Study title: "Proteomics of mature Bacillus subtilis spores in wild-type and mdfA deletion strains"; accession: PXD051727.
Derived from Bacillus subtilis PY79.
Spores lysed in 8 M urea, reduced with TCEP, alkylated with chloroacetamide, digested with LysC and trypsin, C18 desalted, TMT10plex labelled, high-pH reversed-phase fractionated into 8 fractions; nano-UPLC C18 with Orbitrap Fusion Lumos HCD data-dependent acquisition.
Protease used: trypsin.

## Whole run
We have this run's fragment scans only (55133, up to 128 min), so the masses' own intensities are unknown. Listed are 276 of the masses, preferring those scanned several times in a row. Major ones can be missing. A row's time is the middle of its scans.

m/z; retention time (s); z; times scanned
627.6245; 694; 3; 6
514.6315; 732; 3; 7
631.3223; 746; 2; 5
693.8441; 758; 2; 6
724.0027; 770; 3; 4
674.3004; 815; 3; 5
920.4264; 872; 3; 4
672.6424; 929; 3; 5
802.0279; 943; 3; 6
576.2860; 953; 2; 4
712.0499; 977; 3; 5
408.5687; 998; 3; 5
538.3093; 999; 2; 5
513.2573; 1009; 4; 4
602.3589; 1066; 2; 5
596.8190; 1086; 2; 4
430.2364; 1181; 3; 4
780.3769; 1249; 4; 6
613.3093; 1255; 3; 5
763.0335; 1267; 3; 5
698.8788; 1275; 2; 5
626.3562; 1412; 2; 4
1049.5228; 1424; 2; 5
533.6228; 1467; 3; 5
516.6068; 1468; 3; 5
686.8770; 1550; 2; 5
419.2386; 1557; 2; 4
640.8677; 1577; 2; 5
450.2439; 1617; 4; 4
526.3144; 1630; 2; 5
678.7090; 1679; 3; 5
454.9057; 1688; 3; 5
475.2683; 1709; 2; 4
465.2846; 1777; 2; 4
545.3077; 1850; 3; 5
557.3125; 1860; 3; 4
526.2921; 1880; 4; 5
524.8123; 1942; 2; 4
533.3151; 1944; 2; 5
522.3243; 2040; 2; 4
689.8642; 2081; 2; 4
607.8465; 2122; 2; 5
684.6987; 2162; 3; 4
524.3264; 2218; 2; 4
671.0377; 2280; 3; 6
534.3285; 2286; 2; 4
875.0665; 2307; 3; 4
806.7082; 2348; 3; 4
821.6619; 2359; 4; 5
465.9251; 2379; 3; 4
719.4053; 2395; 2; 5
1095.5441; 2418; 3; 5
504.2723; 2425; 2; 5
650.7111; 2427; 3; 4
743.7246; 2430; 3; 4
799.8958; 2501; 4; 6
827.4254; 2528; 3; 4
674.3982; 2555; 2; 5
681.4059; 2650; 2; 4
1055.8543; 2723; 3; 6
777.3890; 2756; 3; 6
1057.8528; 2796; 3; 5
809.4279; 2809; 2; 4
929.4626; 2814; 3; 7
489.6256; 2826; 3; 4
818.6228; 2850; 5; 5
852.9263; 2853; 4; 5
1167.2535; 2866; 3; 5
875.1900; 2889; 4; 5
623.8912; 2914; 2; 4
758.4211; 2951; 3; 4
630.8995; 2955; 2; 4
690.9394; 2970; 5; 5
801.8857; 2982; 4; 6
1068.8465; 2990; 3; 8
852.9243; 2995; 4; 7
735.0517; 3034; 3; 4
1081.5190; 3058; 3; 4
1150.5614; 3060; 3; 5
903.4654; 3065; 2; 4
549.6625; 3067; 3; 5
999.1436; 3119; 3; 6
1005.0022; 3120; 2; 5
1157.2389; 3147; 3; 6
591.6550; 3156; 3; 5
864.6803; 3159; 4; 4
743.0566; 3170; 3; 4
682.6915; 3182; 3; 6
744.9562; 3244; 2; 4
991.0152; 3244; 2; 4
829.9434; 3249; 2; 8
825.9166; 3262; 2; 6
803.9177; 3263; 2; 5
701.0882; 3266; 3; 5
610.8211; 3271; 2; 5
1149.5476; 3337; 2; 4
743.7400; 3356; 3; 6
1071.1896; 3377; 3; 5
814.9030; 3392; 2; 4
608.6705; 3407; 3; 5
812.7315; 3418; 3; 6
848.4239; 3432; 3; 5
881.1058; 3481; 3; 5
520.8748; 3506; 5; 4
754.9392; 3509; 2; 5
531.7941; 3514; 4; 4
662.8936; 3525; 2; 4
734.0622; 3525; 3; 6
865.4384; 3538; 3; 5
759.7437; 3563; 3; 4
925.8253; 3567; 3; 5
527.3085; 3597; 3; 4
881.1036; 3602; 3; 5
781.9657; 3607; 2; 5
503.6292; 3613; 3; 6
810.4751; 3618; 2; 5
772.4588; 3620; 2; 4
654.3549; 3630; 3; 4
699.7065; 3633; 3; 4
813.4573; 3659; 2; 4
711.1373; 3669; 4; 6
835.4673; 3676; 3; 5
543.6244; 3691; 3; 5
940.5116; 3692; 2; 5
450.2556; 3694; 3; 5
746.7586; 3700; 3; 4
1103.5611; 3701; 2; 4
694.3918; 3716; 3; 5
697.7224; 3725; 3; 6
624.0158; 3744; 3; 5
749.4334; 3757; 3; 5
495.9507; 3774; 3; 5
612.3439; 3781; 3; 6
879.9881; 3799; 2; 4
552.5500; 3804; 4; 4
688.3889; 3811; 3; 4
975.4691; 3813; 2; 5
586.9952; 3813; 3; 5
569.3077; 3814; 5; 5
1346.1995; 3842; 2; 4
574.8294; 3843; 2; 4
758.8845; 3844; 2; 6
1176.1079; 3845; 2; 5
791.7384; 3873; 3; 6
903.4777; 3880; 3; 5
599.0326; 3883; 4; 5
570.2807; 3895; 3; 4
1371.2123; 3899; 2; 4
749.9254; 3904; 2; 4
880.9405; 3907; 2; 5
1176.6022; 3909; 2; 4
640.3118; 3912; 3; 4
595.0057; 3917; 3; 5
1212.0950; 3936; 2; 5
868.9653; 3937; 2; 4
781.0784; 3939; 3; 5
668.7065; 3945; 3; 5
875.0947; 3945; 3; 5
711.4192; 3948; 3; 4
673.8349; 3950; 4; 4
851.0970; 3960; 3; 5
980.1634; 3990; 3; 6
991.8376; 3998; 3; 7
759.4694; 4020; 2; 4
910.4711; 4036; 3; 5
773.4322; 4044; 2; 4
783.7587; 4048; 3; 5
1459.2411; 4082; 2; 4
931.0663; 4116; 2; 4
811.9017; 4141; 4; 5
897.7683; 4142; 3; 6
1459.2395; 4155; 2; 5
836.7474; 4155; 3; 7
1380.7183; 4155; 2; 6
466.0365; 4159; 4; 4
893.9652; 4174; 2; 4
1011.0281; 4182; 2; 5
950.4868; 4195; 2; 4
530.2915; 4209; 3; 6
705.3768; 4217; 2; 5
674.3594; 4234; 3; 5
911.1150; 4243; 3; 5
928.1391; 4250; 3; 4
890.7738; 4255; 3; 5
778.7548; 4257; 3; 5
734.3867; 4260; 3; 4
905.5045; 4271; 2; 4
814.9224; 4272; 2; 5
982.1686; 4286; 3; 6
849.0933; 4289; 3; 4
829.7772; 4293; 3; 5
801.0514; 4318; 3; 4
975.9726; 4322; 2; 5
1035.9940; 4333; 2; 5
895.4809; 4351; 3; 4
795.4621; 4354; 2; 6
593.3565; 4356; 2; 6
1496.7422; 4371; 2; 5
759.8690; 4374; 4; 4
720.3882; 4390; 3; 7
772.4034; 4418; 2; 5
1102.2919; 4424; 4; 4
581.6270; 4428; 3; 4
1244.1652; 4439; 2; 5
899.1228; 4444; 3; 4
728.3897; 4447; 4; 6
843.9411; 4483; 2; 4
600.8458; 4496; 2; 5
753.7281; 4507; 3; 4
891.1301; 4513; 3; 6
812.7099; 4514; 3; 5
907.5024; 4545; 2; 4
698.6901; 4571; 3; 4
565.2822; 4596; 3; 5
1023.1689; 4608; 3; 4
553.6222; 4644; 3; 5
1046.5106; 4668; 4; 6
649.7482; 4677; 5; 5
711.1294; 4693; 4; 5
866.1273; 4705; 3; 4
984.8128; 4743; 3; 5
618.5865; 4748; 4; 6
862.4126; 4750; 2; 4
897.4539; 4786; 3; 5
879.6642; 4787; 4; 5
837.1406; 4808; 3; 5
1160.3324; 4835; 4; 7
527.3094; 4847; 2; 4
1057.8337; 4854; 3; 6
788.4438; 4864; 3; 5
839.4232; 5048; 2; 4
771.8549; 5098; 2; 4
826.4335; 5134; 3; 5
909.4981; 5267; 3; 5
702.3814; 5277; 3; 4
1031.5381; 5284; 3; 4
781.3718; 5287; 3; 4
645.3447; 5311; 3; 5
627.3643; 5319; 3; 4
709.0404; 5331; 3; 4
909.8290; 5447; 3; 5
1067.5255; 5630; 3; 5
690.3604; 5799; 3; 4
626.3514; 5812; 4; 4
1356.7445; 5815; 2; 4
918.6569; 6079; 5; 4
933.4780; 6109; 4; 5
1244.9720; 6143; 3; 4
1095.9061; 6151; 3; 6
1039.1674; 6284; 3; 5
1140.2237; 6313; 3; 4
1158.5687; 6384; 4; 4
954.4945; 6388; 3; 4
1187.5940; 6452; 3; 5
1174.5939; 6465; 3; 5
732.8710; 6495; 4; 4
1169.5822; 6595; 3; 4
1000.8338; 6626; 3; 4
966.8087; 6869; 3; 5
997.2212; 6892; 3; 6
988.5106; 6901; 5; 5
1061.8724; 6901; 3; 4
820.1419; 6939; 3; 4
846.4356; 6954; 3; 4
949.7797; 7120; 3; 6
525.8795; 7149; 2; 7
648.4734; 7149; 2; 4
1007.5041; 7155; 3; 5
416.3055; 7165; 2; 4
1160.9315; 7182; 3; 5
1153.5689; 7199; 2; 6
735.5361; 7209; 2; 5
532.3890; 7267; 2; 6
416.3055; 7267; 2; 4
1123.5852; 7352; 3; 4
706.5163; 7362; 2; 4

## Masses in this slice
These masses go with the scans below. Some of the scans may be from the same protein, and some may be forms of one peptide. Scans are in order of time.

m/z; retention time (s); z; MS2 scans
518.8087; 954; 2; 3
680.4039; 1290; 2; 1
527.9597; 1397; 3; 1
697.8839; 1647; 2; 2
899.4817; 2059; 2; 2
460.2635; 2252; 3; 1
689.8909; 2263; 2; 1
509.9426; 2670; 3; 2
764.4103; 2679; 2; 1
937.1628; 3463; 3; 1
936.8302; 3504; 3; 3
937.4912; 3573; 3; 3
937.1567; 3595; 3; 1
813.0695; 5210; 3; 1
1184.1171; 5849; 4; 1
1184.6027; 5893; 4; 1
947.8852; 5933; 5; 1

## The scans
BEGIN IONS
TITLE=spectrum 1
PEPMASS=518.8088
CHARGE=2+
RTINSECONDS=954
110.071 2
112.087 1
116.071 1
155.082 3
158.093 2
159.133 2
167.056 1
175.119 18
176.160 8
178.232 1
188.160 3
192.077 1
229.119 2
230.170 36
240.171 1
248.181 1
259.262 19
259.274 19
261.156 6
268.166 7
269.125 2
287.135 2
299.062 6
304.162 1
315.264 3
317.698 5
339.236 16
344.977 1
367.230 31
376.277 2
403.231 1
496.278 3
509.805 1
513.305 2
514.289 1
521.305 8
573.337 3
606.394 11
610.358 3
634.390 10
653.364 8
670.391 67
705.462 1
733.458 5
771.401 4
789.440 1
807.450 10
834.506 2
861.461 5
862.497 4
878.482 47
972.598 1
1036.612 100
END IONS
Matched peaks:
y1 +R: 175.119
y2 +E: 304.162
y3 +V: 403.231
y5 +GI: 573.337
y6 +P: 670.391
b1 +(tmt)-H: 367.230
b3 +PG: 521.305
b4 +I: 634.390
b4(2+): 317.698
b5 +V: 733.458
b6 +E: 862.497
y1-NH3: 158.093
y2-NH3: 287.135
y6-NH3: 653.364
a1: 339.236
a4: 606.394
a5: 705.462
a6: 834.506
precursor-H2O(2+): 509.805
precursor: 1036.612
internal-PGI: 268.166
internal-PGIVE: 496.278
imm. H: 110.071
imm. R-NH3: 112.087
whole tag: 230.170
Candidates, best first:
  (tmt)-HPGIVER, 99%
Protein: DNA-directed RNA polymerase subunit beta (rpoB, P37870)

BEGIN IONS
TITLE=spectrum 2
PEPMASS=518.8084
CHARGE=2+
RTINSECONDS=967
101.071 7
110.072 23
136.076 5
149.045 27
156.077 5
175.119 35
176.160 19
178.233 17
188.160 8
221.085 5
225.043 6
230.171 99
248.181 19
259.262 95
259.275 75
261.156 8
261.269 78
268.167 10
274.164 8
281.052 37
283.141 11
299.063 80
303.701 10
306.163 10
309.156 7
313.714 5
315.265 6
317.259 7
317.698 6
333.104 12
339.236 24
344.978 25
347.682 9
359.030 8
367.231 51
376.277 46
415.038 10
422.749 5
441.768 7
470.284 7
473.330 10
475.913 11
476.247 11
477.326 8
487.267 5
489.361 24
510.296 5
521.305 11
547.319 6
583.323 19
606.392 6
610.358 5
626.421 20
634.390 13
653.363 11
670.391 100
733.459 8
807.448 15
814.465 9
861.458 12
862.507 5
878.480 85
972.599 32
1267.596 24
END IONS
The same precursor as scan 1 and at about the same time. The peaks in common include scan 1's b1, b3, b4, b4(2+), b5, b6, y1 and y6.
Matched peaks:
y1 +R: 175.119
y6: 670.391
b1 +(tmt)-H: 367.231
b3 +PG: 521.305
b4 +I: 634.390
b4(2+): 317.698
b5 +V: 733.459
b6 +E: 862.507
y6-NH3: 653.363
b6-H2O(2+): 422.749
a1: 339.236
a4: 606.392
precursor-NH3(2+): 510.296
internal-PGI: 268.167
imm. H: 110.072
whole tag: 230.171
Candidates, best first:
  (tmt)-HPGIVER, 99%
Protein: DNA-directed RNA polymerase subunit beta (rpoB, P37870)

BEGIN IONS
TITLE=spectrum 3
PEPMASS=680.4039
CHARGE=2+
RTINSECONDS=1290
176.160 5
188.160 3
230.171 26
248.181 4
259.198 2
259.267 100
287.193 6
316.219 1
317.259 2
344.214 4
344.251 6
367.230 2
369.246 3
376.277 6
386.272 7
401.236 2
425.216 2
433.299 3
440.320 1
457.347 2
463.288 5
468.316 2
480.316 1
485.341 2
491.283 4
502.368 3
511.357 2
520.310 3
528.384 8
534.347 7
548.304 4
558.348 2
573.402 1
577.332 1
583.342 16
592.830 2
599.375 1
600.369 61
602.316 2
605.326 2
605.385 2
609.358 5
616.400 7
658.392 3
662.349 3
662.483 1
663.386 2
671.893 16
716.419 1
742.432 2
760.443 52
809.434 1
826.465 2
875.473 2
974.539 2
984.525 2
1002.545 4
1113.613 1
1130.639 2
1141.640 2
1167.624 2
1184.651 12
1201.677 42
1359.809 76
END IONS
Matched peaks:
y1 +K(tmt): 376.277
y2 +G: 433.299
y3 +T: 534.347
y4 +E: 663.386
y5 +P: 760.443
y6 +D: 875.473
y7 +V: 974.539
b1 +(tmt)-R: 386.272
b2 +V: 485.341
b3 +D: 600.369
b5 +PE: 826.465
y5-H2O: 742.432
b2-NH3: 468.316
b3-NH3: 583.342
b5-NH3: 809.434
a2: 457.347
precursor-NH3(2+): 671.893
precursor: 1359.809
whole tag: 230.171
Candidates, best first:
  (tmt)-RVDPETGK(tmt), 99%
Protein: DNA-directed RNA polymerase subunit beta (rpoB, P37870)

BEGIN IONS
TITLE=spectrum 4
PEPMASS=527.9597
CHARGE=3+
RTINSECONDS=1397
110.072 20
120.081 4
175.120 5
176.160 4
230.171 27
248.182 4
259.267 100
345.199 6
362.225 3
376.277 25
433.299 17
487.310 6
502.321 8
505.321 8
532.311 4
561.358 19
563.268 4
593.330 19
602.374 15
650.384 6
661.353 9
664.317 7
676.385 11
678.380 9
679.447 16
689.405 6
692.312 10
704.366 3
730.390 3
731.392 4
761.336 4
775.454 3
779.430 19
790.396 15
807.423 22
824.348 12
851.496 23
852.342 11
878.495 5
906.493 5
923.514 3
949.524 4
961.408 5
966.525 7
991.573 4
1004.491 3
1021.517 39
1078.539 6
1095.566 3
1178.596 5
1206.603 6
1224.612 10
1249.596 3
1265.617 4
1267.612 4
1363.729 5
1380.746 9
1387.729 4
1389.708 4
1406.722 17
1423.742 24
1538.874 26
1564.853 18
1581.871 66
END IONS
Matched peaks:
y1 +K(tmt): 376.277
y3 +GQ: 561.358
y4 +D: 676.385
y5 +V: 775.454
b3 +(tmt)-RYE: 678.380
b4 +E: 807.423
b5 +V: 906.493
b6 +D: 1021.517
b7 +G: 1078.539
b8 +Q: 1206.603
y2-NH3: 487.310
y8-H2O: 1178.596
b2-NH3: 532.311
b3-NH3: 661.353
b4-NH3: 790.396
b6-NH3: 1004.491
a3: 650.384
a4: 779.430
a5: 878.495
precursor: 1581.871
whole tag: 230.171
Candidates, best first:
  (tmt)-RYEEVDGQK(tmt), 99%
Protein: DNA-directed RNA polymerase subunit beta (rpoB, P37870)

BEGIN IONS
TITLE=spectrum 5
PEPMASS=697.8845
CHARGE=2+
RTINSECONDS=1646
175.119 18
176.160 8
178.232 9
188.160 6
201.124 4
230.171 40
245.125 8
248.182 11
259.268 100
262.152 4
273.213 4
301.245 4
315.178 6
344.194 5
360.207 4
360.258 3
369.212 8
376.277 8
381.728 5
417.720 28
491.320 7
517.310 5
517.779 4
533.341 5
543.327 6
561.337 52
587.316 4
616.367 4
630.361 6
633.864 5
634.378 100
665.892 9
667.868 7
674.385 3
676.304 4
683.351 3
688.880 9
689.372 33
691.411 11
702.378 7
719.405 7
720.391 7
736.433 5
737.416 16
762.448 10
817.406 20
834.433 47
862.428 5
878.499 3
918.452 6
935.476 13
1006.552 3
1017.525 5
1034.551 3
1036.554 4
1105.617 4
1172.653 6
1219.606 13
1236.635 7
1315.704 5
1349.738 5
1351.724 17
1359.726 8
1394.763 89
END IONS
Matched peaks:
y1 +R: 175.119
y2 +S: 262.152
y5 +TVV: 561.337
y8 +GEN(deam): 862.428
b2 +(tmt)-FR: 533.341
b4 +GE: 719.405
b5 +N(deam): 834.433
b5(2+): 417.720
b6 +T: 935.476
b7 +V: 1034.551
b7(2+): 517.779
y2-NH3: 245.125
y3-NH3: 344.194
y5-H2O: 543.327
b4-NH3: 702.378
b5-NH3: 817.406
b6-NH3: 918.452
b7-NH3: 1017.525
a4: 691.411
a7: 1006.552
precursor-H2O(2+): 688.880
precursor-NH3(2+): 689.372
precursor: 1394.763
whole tag: 230.171
Candidates, best first:
  (tmt)-FRGEN(deam)TVVSR, 99%
Protein: DNA-directed RNA polymerase subunit beta (rpoB, P37870)

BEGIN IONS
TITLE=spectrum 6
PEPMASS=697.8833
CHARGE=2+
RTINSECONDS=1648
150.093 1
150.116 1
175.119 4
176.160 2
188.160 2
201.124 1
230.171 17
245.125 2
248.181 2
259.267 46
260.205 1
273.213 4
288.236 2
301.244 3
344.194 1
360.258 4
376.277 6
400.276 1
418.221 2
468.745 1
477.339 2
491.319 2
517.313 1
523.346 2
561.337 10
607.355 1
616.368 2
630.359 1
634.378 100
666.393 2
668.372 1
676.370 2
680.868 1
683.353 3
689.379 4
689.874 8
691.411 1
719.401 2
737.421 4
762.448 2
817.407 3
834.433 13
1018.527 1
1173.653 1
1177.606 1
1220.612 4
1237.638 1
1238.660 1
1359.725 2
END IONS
Same precursor as scan 5 and at about the same time. The peaks in common include scan 5's b4, b5, y1 and y5.
Matched peaks:
y1 +R: 175.119
y5: 561.337
y6 +N(deam): 676.370
y9 +RGE: 1018.527
b4: 719.401
b5 +N(deam): 834.433
y2-NH3: 245.125
y3-NH3: 344.194
b5-NH3: 817.407
a4: 691.411
precursor-NH3(2+): 689.379
whole tag: 230.171
Candidates, best first:
  (tmt)-FRGEN(deam)TVVSR, 70%
  anything else, 30%
Protein: DNA-directed RNA polymerase subunit beta (rpoB, P37870), if the peptide is right

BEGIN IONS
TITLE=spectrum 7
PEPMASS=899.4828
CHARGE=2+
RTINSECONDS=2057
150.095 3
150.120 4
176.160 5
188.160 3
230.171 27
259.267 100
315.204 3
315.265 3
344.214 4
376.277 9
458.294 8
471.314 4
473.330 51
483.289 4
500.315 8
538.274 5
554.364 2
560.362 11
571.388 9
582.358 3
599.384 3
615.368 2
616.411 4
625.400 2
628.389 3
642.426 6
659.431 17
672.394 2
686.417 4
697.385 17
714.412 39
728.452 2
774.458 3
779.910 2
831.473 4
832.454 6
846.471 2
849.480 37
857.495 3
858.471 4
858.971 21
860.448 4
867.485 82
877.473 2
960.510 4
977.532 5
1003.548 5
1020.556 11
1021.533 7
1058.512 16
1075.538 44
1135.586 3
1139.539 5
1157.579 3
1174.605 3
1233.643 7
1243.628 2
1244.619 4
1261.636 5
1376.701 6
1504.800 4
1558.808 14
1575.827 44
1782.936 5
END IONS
Matched peaks:
y1 +K(tmt): 376.277
y2 +P: 473.330
y3 +S: 560.362
y4 +V: 659.431
y5 +D: 774.458
b1 +(tmt)-N: 344.214
b2 +R: 500.315
b3 +V: 599.384
b4 +D: 714.412
b5 +Y: 877.473
b7 +M(ox)D: 1139.539
y6-CH4SO: 857.495
y7-CH4SO: 1020.556
y8-CH4SO: 1135.586
b2-NH3: 483.289
b3-NH3: 582.358
b4-NH3: 697.385
b5-NH3: 860.448
b6-CH4SO: 960.510
b7-CH4SO: 1075.538
b8-CH4SO: 1174.605
b9-CH4SO: 1261.636
a3: 571.388
a4: 686.417
a5: 849.480
precursor-CH4SO(2+): 867.485
whole tag: 230.171
Candidates, best first:
  (tmt)-NRVDYM(ox)DVSPK(tmt), 99%
Protein: DNA-directed RNA polymerase subunit beta (rpoB, P37870)

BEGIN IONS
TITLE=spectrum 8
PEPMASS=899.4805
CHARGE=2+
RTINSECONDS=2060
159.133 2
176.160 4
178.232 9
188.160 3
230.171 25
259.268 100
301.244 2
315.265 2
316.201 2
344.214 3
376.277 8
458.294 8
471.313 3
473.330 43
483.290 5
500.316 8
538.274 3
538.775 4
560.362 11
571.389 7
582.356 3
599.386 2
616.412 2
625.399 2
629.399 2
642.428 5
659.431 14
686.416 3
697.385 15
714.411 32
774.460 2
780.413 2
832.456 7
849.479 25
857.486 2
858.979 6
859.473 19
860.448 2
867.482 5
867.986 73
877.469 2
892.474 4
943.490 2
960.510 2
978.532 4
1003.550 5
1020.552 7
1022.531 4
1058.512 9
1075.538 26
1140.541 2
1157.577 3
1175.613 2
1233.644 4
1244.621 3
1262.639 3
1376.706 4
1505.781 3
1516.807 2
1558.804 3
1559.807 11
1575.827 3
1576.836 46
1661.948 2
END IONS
The same precursor as scan 7 and at about the same time. The peaks in common include scan 7's b3, b4, b5, y1, y2, y3, y4 and y5.
Matched peaks:
y1 +K(tmt): 376.277
y2 +P: 473.330
y3 +S: 560.362
y4 +V: 659.431
y5 +D: 774.460
b1 +(tmt)-N: 344.214
b2 +R: 500.316
b3 +V: 599.386
b4 +D: 714.411
b5 +Y: 877.469
b2-NH3: 483.290
b3-NH3: 582.356
b4-NH3: 697.385
b5-H2O: 859.473
b5-NH3: 860.448
b6-CH4SO: 960.510
b7-CH4SO: 1075.538
a3: 571.389
a4: 686.416
a5: 849.479
precursor-CH4SO(2+): 867.482
whole tag: 230.171
Candidates, best first:
  (tmt)-NRVDYM(ox)DVSPK(tmt), 99%
Protein: DNA-directed RNA polymerase subunit beta (rpoB, P37870)

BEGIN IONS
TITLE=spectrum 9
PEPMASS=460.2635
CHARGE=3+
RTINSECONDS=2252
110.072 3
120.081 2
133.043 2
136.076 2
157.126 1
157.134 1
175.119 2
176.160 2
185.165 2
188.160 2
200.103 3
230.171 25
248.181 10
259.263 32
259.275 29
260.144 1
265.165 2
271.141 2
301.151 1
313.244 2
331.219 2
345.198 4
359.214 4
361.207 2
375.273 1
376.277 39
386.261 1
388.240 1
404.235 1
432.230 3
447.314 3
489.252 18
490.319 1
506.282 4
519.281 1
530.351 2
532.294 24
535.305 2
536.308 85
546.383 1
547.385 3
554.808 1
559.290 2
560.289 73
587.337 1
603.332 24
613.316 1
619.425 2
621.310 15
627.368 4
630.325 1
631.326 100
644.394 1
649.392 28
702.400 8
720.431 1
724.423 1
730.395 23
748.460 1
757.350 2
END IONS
Matched peaks:
y1 +K(tmt): 376.277
y2 +C(cam): 536.308
y3 +I: 649.392
y4 +V: 748.460
b1 +(tmt)-D: 345.198
b2 +S: 432.230
b3 +G: 489.252
b4 +A: 560.289
b5 +A: 631.326
b6 +V: 730.395
y2-NH3: 519.281
y2-NH3(2+): 260.144
b5-H2O: 613.316
a2: 404.235
a4: 532.294
a5: 603.332
a6: 702.400
internal-GAA: 200.103
imm. C(cam): 133.043
whole tag: 230.171
Candidates, best first:
  (tmt)-DSGAAVIC(cam)K(tmt), 99%
Protein: DNA-directed RNA polymerase subunit beta (rpoB, P37870)

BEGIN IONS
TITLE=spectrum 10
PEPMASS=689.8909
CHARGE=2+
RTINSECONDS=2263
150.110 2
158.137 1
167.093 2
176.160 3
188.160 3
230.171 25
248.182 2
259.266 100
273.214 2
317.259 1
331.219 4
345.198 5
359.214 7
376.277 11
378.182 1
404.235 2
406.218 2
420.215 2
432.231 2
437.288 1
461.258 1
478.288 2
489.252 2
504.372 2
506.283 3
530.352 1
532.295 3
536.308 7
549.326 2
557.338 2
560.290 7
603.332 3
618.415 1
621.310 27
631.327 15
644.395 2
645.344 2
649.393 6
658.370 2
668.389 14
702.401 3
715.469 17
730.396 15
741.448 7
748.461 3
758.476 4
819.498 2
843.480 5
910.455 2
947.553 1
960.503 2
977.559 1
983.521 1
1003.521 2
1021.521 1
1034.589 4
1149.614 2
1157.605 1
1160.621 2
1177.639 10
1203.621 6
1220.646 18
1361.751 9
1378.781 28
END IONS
Same neutral mass as scan 9, at another charge and at about the same time. Shared peaks include scan 9's b3, b4, b5, b6, y1, y2, y3 and y4.
Matched peaks:
y1 +K(tmt): 376.277
y2 +C(cam): 536.308
y3 +I: 649.393
y4 +V: 748.461
y5 +A: 819.498
y7 +GA: 947.553
y8 +S: 1034.589
b1 +(tmt)-D: 345.198
b2 +S: 432.231
b3 +G: 489.252
b4 +A: 560.290
b5 +A: 631.327
b6 +V: 730.396
b7 +I: 843.480
a2: 404.235
a3: 461.258
a4: 532.295
a5: 603.332
a6: 702.401
precursor: 1378.781
whole tag: 230.171
Candidates, best first:
  (tmt)-DSGAAVIC(cam)K(tmt), 99%
Protein: DNA-directed RNA polymerase subunit beta (rpoB, P37870)

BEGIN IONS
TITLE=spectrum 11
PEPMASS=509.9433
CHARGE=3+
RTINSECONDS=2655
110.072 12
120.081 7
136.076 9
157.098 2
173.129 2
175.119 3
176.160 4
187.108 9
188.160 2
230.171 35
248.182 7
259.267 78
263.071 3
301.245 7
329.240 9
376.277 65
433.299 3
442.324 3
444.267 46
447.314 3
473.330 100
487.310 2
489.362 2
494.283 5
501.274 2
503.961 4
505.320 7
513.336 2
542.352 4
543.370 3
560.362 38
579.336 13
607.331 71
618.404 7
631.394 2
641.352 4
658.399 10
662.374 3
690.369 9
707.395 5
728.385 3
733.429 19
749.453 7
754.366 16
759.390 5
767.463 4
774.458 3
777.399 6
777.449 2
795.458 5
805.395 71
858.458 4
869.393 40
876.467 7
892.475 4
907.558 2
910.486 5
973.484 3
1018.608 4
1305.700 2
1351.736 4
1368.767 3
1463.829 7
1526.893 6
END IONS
Relative to scan 8, this peptide measures about 270.14 Da lighter. The peaks in common include scan 8's y1, y2, y3 and y5. Shifted by that mass: scan 8's b3 to 329.240 (b1 here), b4 to 444.267 (b2 here), b5 to 607.331 (b3 here).
Matched peaks:
y1 +K(tmt): 376.277
y2 +P: 473.330
y3 +S: 560.362
y5 +DV: 774.458
b1 +(tmt)-V: 329.240
b2 +D: 444.267
b3 +Y: 607.331
b4 +M(ox): 754.366
b5 +D: 869.393
y3-H2O: 542.352
b4-CH4SO: 690.369
b5-CH4SO: 805.395
a1: 301.245
a3: 579.336
internal-VS: 187.108
internal-M(ox)D: 263.071
imm. Y: 136.076
whole tag: 230.171
Candidates, best first:
  (tmt)-VDYM(ox)DVSPK(tmt), 99%
Protein: DNA-directed RNA polymerase subunit beta (rpoB, P37870)

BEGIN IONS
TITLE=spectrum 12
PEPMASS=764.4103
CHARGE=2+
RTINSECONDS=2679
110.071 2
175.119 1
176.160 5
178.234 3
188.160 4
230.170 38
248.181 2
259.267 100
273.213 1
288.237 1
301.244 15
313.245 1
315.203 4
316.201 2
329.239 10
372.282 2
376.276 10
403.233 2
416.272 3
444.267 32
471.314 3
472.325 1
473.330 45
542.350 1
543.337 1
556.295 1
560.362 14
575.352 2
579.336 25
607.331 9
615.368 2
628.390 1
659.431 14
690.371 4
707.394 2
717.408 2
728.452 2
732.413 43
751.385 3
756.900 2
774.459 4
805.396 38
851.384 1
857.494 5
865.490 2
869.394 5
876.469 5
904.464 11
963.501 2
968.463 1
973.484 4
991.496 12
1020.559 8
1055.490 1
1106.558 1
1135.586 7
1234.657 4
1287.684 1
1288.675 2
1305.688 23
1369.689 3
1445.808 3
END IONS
Same neutral mass as scan 11, in a different charge state and at about the same time. Recurring here: scan 11's b1, b2, b3, b5, y1, y2, y3 and y5.
Matched peaks:
y1 +K(tmt): 376.276
y2 +P: 473.330
y3 +S: 560.362
y4 +V: 659.431
y5 +D: 774.459
b1 +(tmt)-V: 329.239
b2 +D: 444.267
b3 +Y: 607.331
b5 +M(ox)D: 869.394
b6 +V: 968.463
b7 +S: 1055.490
y3-H2O: 542.350
y3-NH3: 543.337
y6-CH4SO: 857.494
y6-NH3: 904.464
y7-CH4SO: 1020.559
y8-CH4SO: 1135.586
b4-CH4SO: 690.371
b5-CH4SO: 805.396
b5-H2O: 851.384
b7-CH4SO: 991.496
a1: 301.244
a2: 416.272
a3: 579.336
precursor-CH4SO(2+): 732.413
whole tag: 230.170
Candidates, best first:
  (tmt)-VDYM(ox)DVSPK(tmt), 99%
Protein: DNA-directed RNA polymerase subunit beta (rpoB, P37870)

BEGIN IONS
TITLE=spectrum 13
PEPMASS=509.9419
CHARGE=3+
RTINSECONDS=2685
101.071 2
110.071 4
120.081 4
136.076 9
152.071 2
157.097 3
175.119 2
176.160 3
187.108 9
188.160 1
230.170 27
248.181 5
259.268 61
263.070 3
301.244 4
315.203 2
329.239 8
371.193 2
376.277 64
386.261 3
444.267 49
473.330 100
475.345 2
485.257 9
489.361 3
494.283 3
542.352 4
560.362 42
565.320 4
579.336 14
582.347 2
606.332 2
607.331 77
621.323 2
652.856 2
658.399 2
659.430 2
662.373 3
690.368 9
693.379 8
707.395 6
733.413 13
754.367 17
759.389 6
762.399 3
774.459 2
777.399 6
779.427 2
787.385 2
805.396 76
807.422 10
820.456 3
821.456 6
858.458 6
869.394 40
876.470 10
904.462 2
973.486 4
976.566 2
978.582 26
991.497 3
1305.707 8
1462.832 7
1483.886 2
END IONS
Same neutral mass as scan 12, at another charge and at about the same time. The peaks in common include scan 12's b2, b3, b5, y1, y2, y3, y4 and y5.
Matched peaks:
y1 +K(tmt): 376.277
y2 +P: 473.330
y3 +S: 560.362
y4 +V: 659.430
y5 +D: 774.459
b1 +(tmt)-V: 329.239
b2 +D: 444.267
b3 +Y: 607.331
b4 +M(ox): 754.367
b5 +D: 869.394
y3-H2O: 542.352
y6-NH3: 904.462
b4-CH4SO: 690.368
b5-CH4SO: 805.396
b7-CH4SO: 991.497
a1: 301.244
a3: 579.336
internal-VS: 187.108
internal-M(ox)D: 263.070
imm. Y: 136.076
whole tag: 230.170
Candidates, best first:
  (tmt)-VDYM(ox)DVSPK(tmt), 99%
Protein: DNA-directed RNA polymerase subunit beta (rpoB, P37870)

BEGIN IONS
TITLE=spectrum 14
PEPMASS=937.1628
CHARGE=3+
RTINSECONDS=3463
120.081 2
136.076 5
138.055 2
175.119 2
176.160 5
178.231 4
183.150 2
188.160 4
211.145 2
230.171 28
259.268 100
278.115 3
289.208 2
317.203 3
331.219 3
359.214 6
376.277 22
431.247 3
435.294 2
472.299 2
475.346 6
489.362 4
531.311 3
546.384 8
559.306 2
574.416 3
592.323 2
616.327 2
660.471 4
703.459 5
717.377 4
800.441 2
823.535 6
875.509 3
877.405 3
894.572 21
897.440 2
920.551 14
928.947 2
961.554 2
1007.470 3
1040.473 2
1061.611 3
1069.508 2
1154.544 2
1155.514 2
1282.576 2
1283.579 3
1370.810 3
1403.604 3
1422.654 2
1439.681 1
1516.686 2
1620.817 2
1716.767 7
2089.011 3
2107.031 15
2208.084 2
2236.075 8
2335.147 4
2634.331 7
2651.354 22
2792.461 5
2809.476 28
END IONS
Matched peaks:
y1 +K(tmt): 376.277
y2 +V: 475.346
y3 +V: 574.416
y4 +E: 703.459
y6 +GD: 875.509
y8 +SV: 1061.611
y8(2+): 531.311
y11 +PIV: 1370.810
b1 +(tmt)-S: 317.203
b2 +N: 431.247
b3 +Q: 559.306
b4 +G: 616.327
b5 +T: 717.377
b6 +C(cam): 877.405
b7 +Y: 1040.473
b8 +N(deam): 1155.514
b17: 2107.031
b18 +E: 2236.075
b19 +V: 2335.147
b17-H2O: 2089.011
a1: 289.208
precursor: 2809.476
imm. Y: 136.076
whole tag: 230.171
Candidates, best first:
  (tmt)-SNQGTC(cam)YN(deam)QRPIVSVGDEVVK(tmt), 80%
  anything else, 20%
Protein: DNA-directed RNA polymerase subunit beta (rpoB, P37870), if the peptide is right

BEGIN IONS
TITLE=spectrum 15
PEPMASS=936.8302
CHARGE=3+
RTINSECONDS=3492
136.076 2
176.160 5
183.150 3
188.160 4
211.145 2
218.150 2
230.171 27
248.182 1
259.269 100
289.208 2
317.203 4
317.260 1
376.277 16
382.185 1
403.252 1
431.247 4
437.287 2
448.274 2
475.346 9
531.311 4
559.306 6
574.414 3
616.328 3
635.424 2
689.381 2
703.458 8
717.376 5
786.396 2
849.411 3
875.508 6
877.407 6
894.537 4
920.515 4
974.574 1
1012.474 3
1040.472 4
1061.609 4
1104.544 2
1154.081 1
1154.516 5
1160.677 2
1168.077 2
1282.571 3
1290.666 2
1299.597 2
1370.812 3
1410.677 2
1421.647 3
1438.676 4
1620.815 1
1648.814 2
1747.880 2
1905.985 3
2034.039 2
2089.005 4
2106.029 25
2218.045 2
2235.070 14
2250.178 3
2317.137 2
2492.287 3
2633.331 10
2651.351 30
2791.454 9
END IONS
Matched peaks:
y1 +K(tmt): 376.277
y2 +V: 475.346
y3 +V: 574.414
y4 +E: 703.458
y6 +GD: 875.508
y7 +V: 974.574
y8 +S: 1061.609
y8(2+): 531.311
y9 +V: 1160.677
y11 +PI: 1370.812
y18: 2250.178
y20 +NQ: 2492.287
b1 +(tmt)-S: 317.203
b2 +N: 431.247
b3 +Q: 559.306
b4 +G: 616.328
b5 +T: 717.376
b6 +C(cam): 877.407
b7 +Y: 1040.472
b8 +N: 1154.516
b9 +Q: 1282.571
b10 +R: 1438.676
b12 +PI: 1648.814
b13 +V: 1747.880
b17: 2106.029
b18 +E: 2235.070
b10-NH3: 1421.647
b17-NH3: 2089.005
b18-NH3: 2218.045
a1: 289.208
a2: 403.252
a5: 689.381
a6: 849.411
a7: 1012.474
a10: 1410.677
a12: 1620.815
internal-PI-CO: 183.150
internal-PI: 211.145
imm. Y: 136.076
whole tag: 230.171
Candidates, best first:
  (tmt)-SNQGTC(cam)YNQRPIVSVGDEVVK(tmt), 99%
Protein: DNA-directed RNA polymerase subunit beta (rpoB, P37870)

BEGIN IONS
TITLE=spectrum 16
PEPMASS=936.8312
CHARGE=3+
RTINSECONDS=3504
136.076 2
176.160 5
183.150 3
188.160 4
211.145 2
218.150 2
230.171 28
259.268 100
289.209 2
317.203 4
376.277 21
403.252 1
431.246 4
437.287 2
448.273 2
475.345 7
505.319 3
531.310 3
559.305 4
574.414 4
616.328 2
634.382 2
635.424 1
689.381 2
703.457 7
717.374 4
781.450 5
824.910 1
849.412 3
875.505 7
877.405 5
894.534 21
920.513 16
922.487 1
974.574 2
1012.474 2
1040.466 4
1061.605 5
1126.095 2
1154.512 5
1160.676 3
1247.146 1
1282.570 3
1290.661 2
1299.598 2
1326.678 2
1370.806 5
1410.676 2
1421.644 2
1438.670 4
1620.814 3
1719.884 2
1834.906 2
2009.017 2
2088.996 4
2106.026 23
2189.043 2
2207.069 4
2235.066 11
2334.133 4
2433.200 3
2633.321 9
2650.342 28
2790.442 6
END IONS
Same precursor as scan 15 and at about the same time. The peaks in common include scan 15's y3, y4, y6, y7, y8, y8(2+), y9 and y11.
Matched peaks:
y1 +K(tmt): 376.277
y2 +V: 475.345
y3 +V: 574.414
y4 +E: 703.457
y6 +GD: 875.505
y7 +V: 974.574
y8 +S: 1061.605
y8(2+): 531.310
y9 +V: 1160.676
y11 +PI: 1370.806
b1 +(tmt)-S: 317.203
b2 +N: 431.246
b3 +Q: 559.305
b4 +G: 616.328
b5 +T: 717.374
b6 +C(cam): 877.405
b7 +Y: 1040.466
b8 +N: 1154.512
b9 +Q: 1282.570
b10 +R: 1438.670
b12(2+) +PI: 824.910
b14 +VS: 1834.906
b17 +VGD: 2106.026
b18 +E: 2235.066
b19 +V: 2334.133
b20 +V: 2433.200
b10-NH3: 1421.644
b17-NH3: 2088.996
a1: 289.209
a2: 403.252
a5: 689.381
a6: 849.412
a7: 1012.474
a10: 1410.676
a18: 2207.069
imm. Y: 136.076
whole tag: 230.171
Candidates, best first:
  (tmt)-SNQGTC(cam)YNQRPIVSVGDEVVK(tmt), 99%
Protein: DNA-directed RNA polymerase subunit beta (rpoB, P37870)

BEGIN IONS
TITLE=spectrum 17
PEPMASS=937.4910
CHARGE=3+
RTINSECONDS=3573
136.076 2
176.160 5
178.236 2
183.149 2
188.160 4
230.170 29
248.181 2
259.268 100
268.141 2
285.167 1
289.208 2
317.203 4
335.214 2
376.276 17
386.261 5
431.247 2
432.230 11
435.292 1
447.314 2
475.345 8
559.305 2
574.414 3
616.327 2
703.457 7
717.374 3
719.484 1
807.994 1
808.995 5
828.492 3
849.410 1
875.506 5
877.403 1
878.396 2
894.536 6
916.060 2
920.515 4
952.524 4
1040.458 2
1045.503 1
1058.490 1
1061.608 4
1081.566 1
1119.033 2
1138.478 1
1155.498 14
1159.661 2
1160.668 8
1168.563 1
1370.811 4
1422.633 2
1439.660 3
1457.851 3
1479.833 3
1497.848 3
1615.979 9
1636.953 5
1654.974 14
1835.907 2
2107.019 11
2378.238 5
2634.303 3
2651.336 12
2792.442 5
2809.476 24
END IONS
Matched peaks:
y1 +K(tmt): 376.276
y2 +V: 475.345
y3 +V: 574.414
y4 +E: 703.457
y6 +GD: 875.506
y8 +SV: 1061.608
y9 +V: 1160.668
y11 +PI: 1370.811
y13 +QR: 1654.974
b1 +(tmt)-S: 317.203
b2 +N: 431.247
b3 +Q: 559.305
b4 +G: 616.327
b5 +T: 717.374
b6 +C(cam): 877.403
b8 +YN(deam): 1155.498
b10 +QR: 1439.660
b14: 1835.907
b17 +VGD: 2107.019
y13-H2O: 1636.953
b8-NH3: 1138.478
b10-NH3: 1422.633
b17-NH3(2+): 1045.503
a1: 289.208
a6: 849.410
precursor: 2809.476
imm. Y: 136.076
whole tag: 230.170
Candidates, best first:
  (tmt)-SNQGTC(cam)YN(deam)QRPIVSVGDEVVK(tmt) with an M+1 precursor, 90%
Protein: DNA-directed RNA polymerase subunit beta (rpoB, P37870)

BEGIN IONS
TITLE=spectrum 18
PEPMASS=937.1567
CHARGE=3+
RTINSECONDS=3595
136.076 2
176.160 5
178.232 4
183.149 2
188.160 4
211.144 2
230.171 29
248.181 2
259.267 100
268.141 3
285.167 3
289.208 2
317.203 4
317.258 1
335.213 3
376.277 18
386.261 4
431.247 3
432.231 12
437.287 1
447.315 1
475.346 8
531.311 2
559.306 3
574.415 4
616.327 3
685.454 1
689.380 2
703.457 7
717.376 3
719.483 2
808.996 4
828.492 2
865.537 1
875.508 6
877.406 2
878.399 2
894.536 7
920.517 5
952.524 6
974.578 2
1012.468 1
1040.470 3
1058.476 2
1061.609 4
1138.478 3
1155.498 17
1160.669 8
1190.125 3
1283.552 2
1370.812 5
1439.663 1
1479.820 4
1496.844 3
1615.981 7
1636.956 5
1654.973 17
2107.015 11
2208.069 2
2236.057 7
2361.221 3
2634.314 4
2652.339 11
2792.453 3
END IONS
Against scan 16, this peptide measures about 0.98 Da heavier. Recurring here: that scan's y3, y4, y6, y7, y8, y8(2+), y9 and y11. Shifted by that mass: scan 16's b8 to 1155.498, b9 to 1283.552, b10 to 1439.663, b17 to 2107.015, b18 to 2236.057.
Matched peaks:
y1 +K(tmt): 376.277
y2 +V: 475.346
y3 +V: 574.415
y4 +E: 703.457
y6 +GD: 875.508
y7 +V: 974.578
y8 +S: 1061.609
y8(2+): 531.311
y9 +V: 1160.669
y11 +PI: 1370.812
y13 +QR: 1654.973
y19(2+): 1190.125
b1 +(tmt)-S: 317.203
b2 +N: 431.247
b3 +Q: 559.306
b4 +G: 616.327
b5 +T: 717.376
b6 +C(cam): 877.406
b7 +Y: 1040.470
b8 +N(deam): 1155.498
b9 +Q: 1283.552
b10 +R: 1439.663
b17: 2107.015
b18 +E: 2236.057
y4-H2O: 685.454
y13-H2O: 1636.956
y19-H2O: 2361.221
b8-NH3: 1138.478
a1: 289.208
a5: 689.380
a18: 2208.069
imm. Y: 136.076
whole tag: 230.171
Candidates, best first:
  (tmt)-SNQGTC(cam)YN(deam)QRPIVSVGDEVVK(tmt), 99%
Protein: DNA-directed RNA polymerase subunit beta (rpoB, P37870)

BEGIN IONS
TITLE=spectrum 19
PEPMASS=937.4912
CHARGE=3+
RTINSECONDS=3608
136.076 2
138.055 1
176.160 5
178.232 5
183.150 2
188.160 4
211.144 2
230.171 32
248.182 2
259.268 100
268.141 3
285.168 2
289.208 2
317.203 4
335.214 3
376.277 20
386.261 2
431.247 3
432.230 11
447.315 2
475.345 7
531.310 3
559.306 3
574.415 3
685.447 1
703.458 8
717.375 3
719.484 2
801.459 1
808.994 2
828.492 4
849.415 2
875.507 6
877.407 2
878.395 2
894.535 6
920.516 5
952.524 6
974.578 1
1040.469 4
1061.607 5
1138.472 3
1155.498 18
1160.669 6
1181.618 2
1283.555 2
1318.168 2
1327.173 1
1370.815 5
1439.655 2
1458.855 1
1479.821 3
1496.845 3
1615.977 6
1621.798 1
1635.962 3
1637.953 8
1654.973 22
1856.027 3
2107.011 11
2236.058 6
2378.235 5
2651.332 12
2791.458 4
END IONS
Matched peaks:
y1 +K(tmt): 376.277
y2 +V: 475.345
y3 +V: 574.415
y4 +E: 703.458
y6 +GD: 875.507
y7 +V: 974.578
y8 +S: 1061.607
y8(2+): 531.310
y9 +V: 1160.669
y11 +PI: 1370.815
y13 +QR: 1654.973
b1 +(tmt)-S: 317.203
b2 +N: 431.247
b3 +Q: 559.306
b5 +GT: 717.375
b6 +C(cam): 877.407
b7 +Y: 1040.469
b8 +N(deam): 1155.498
b9 +Q: 1283.555
b10 +R: 1439.655
b17: 2107.011
b18 +E: 2236.058
y4-H2O: 685.447
y5-NH3: 801.459
y13-NH3: 1637.953
b8-NH3: 1138.472
a1: 289.208
a6: 849.415
imm. Y: 136.076
whole tag: 230.171
Candidates, best first:
  (tmt)-SNQGTC(cam)YN(deam)QRPIVSVGDEVVK(tmt) with an M+1 precursor, 90%
Protein: DNA-directed RNA polymerase subunit beta (rpoB, P37870)

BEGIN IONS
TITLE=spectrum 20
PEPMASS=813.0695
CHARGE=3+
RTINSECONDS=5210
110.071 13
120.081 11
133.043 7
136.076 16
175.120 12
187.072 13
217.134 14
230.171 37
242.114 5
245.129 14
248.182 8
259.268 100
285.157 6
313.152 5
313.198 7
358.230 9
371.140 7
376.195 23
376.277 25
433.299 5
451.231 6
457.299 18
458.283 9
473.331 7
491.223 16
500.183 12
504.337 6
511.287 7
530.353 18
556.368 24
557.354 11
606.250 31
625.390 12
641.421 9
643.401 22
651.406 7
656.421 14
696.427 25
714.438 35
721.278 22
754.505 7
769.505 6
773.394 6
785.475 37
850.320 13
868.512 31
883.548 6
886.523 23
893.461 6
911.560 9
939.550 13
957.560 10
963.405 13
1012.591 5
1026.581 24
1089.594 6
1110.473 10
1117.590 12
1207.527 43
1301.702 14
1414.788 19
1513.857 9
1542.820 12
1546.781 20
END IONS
Matched peaks:
y1 +R: 175.120
y3 +SN: 376.195
y4 +D: 491.223
y5 +D: 606.250
y6 +N(deam): 721.278
y7 +E: 850.320
y8 +L: 963.405
y9 +F: 1110.473
y10 +P: 1207.527
b1 +(tmt)-Q: 358.230
b2 +V: 457.299
b3 +V: 556.368
b4 +S: 643.401
b5 +A: 714.438
b6 +A: 785.475
b7 +T: 886.523
b8 +A: 957.560
b9 +C(cam): 1117.590
b4-H2O: 625.390
b5-H2O: 696.427
b7-H2O: 868.512
b8-H2O: 939.550
a9: 1089.594
internal-PF-CO: 217.134
internal-PF: 245.129
imm. F: 120.081
imm. C(cam): 133.043
whole tag: 230.171
Candidates, best first:
  (tmt)-QVVSAATAC(cam)IPFLEN(deam)DDSNR, 99%
Protein: DNA-directed RNA polymerase subunit beta (rpoB, P37870)

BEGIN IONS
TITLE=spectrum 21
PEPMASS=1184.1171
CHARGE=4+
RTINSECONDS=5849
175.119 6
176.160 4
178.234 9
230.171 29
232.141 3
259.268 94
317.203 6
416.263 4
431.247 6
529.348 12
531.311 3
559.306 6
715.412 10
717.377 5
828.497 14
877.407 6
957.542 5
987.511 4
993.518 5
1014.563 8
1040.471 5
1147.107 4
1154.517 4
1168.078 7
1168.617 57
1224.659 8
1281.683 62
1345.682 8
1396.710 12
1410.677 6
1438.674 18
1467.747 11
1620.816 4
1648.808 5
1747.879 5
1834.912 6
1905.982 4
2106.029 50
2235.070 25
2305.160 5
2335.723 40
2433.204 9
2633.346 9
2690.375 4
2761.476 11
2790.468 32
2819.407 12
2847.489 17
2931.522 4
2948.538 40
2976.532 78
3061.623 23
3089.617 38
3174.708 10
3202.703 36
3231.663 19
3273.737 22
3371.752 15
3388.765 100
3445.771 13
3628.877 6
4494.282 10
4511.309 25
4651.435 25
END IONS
Relative to scan 16, this peptide measures about 1924.97 Da heavier. Recurring here: that scan's b6, b7, b8, b10, b14, b17, b18 and b20.
Matched peaks:
y1 +R: 175.119
y2 +G: 232.141
y4 +AL: 416.263
y5 +L: 529.348
y7 +GE: 715.412
y8 +L: 828.497
y9 +E: 957.542
y13: 1345.682
b1 +(tmt)-S: 317.203
b2 +N: 431.247
b3 +Q: 559.306
b5 +GT: 717.377
b6 +C(cam): 877.407
b7 +Y: 1040.471
b8 +N: 1154.517
b10 +QR: 1438.674
b12 +PI: 1648.808
b13 +V: 1747.879
b14 +S: 1834.912
b17 +VGD: 2106.029
b18 +E: 2235.070
b20 +VV: 2433.204
b21 +K(tmt): 2790.468
b22 +G: 2847.489
b23 +E: 2976.532
b24 +I: 3089.617
b25 +L: 3202.703
b26 +A: 3273.737
b27 +D: 3388.765
b28 +G: 3445.771
y12-CH4SO: 1224.659
y13-CH4SO: 1281.683
y14-CH4SO: 1396.710
y15-CH4SO: 1467.747
b27-NH3: 3371.752
a3: 531.311
a10: 1410.677
a12: 1620.816
a23: 2948.538
a24: 3061.623
a25: 3174.708
whole tag: 230.171
Candidates, best first:
  (tmt)-SNQGTC(cam)YNQRPIVSVGDEVVK(tmt)GEILADGPSM(ox)ELGELALGR, 99%
Protein: DNA-directed RNA polymerase subunit beta (rpoB, P37870)

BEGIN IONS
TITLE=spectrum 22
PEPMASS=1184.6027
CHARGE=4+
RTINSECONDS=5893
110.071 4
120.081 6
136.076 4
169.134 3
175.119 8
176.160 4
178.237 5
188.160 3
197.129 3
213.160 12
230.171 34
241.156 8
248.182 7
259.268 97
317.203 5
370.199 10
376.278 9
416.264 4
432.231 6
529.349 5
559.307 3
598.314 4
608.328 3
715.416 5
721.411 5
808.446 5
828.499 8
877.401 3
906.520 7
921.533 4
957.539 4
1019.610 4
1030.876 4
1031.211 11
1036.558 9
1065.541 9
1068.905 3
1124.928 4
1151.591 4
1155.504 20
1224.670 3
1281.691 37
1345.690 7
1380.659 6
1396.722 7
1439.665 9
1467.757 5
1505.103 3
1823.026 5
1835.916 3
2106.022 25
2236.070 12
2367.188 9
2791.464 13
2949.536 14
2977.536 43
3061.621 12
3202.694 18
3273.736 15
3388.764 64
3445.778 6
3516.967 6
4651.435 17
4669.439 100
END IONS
Matched peaks:
y1 +R: 175.119
y4 +ALG: 416.264
y5 +L: 529.349
y7 +GE: 715.416
y8 +L: 828.499
y9 +E: 957.539
y13: 1345.690
b1 +(tmt)-S: 317.203
b3 +NQ: 559.307
b6 +GTC(cam): 877.401
b8 +YN(deam): 1155.504
b10 +QR: 1439.665
b14: 1835.916
b18: 2236.070
b21 +VVK(tmt): 2791.464
b23 +GE: 2977.536
b24(3+) +I: 1030.876
y12-CH4SO: 1224.670
y13-CH4SO: 1281.691
y14-CH4SO: 1396.722
y15-CH4SO: 1467.757
b4-H2O: 598.314
a23: 2949.536
imm. Y: 136.076
whole tag: 230.171
b24(3+) 13C: 1031.211
Candidates, best first:
  (tmt)-SNQGTC(cam)YN(deam)QRPIVSVGDEVVK(tmt)GEILADGPSM(ox)ELGELALGR with an M+1 precursor, 90%
Protein: DNA-directed RNA polymerase subunit beta (rpoB, P37870)

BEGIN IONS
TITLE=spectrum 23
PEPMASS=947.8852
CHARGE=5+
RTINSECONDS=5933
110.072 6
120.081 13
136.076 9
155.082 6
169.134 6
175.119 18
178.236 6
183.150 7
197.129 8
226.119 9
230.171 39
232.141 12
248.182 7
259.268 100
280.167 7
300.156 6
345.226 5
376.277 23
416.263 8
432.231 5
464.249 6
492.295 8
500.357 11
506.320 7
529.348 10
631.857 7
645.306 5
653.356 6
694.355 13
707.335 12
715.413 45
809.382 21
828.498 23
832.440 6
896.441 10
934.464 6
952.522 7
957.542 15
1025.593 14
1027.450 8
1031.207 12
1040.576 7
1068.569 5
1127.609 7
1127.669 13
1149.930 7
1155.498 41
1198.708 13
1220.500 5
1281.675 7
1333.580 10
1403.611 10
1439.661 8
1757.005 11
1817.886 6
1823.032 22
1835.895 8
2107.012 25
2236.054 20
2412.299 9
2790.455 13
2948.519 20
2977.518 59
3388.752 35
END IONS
Matched peaks:
y1 +R: 175.119
y2 +G: 232.141
y3 +L: 345.226
y4 +A: 416.263
y5 +L: 529.348
y7 +GE: 715.413
y8 +L: 828.498
y9 +E: 957.542
b8: 1155.498
b10 +QR: 1439.661
b14: 1835.895
b17 +VGD: 2107.012
b18 +E: 2236.054
b23: 2977.518
b25(3+) +IL: 1068.569
y10-CH4SO: 1040.576
y11-CH4SO: 1127.609
b14-H2O: 1817.886
internal-GEI: 300.156
imm. Y: 136.076
whole tag: 230.171
Candidates, best first:
  (tmt)-SNQGTC(cam)YN(deam)QRPIVSVGDEVVK(tmt)GEILADGPSM(ox)ELGELALGR with an M+1 precursor, 90%
Protein: DNA-directed RNA polymerase subunit beta (rpoB, P37870)

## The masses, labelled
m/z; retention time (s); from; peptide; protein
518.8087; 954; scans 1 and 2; (tmt)-HPGIVER; rpoB
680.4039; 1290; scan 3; (tmt)-RVDPETGK(tmt); rpoB
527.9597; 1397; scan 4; (tmt)-RYEEVDGQK(tmt); rpoB
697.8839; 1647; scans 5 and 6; (tmt)-FRGEN(deam)TVVSR; rpoB
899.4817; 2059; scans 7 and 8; (tmt)-NRVDYM(ox)DVSPK(tmt); rpoB
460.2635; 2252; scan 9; (tmt)-DSGAAVIC(cam)K(tmt); rpoB
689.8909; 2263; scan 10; (tmt)-DSGAAVIC(cam)K(tmt); rpoB
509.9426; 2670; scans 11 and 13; (tmt)-VDYM(ox)DVSPK(tmt); rpoB
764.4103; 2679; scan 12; (tmt)-VDYM(ox)DVSPK(tmt); rpoB
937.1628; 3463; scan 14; (tmt)-SNQGTC(cam)YN(deam)QRPIVSVGDEVVK(tmt) (uncertain); rpoB, if the peptide is right
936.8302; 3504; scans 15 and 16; (tmt)-SNQGTC(cam)YNQRPIVSVGDEVVK(tmt); rpoB
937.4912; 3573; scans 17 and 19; (tmt)-SNQGTC(cam)YN(deam)QRPIVSVGDEVVK(tmt) with an M+1 precursor; rpoB
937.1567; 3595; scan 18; (tmt)-SNQGTC(cam)YN(deam)QRPIVSVGDEVVK(tmt); rpoB
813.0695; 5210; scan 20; (tmt)-QVVSAATAC(cam)IPFLEN(deam)DDSNR; rpoB
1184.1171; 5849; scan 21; (tmt)-SNQGTC(cam)YNQRPIVSVGDEVVK(tmt)GEILADGPSM(ox)ELGELALGR; rpoB
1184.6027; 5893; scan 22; (tmt)-SNQGTC(cam)YN(deam)QRPIVSVGDEVVK(tmt)GEILADGPSM(ox)ELGELALGR with an M+1 precursor; rpoB
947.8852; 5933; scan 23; (tmt)-SNQGTC(cam)YN(deam)QRPIVSVGDEVVK(tmt)GEILADGPSM(ox)ELGELALGR with an M+1 precursor; rpoB

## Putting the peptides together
- Scans 1, 2, 3, 4, 5, 7, 8, 9, 10, 11, 12, 13, 15, 16, 17, 18, 19, 20, 21, 22 and 23: 10 peptides of DNA-directed RNA polymerase subunit beta (rpoB, P37870). These scans cover residues 549-556, 596-636, 669-684, 694-702 and 718-757 of its 1193 residues. Scans 6 and 14 may belong here too.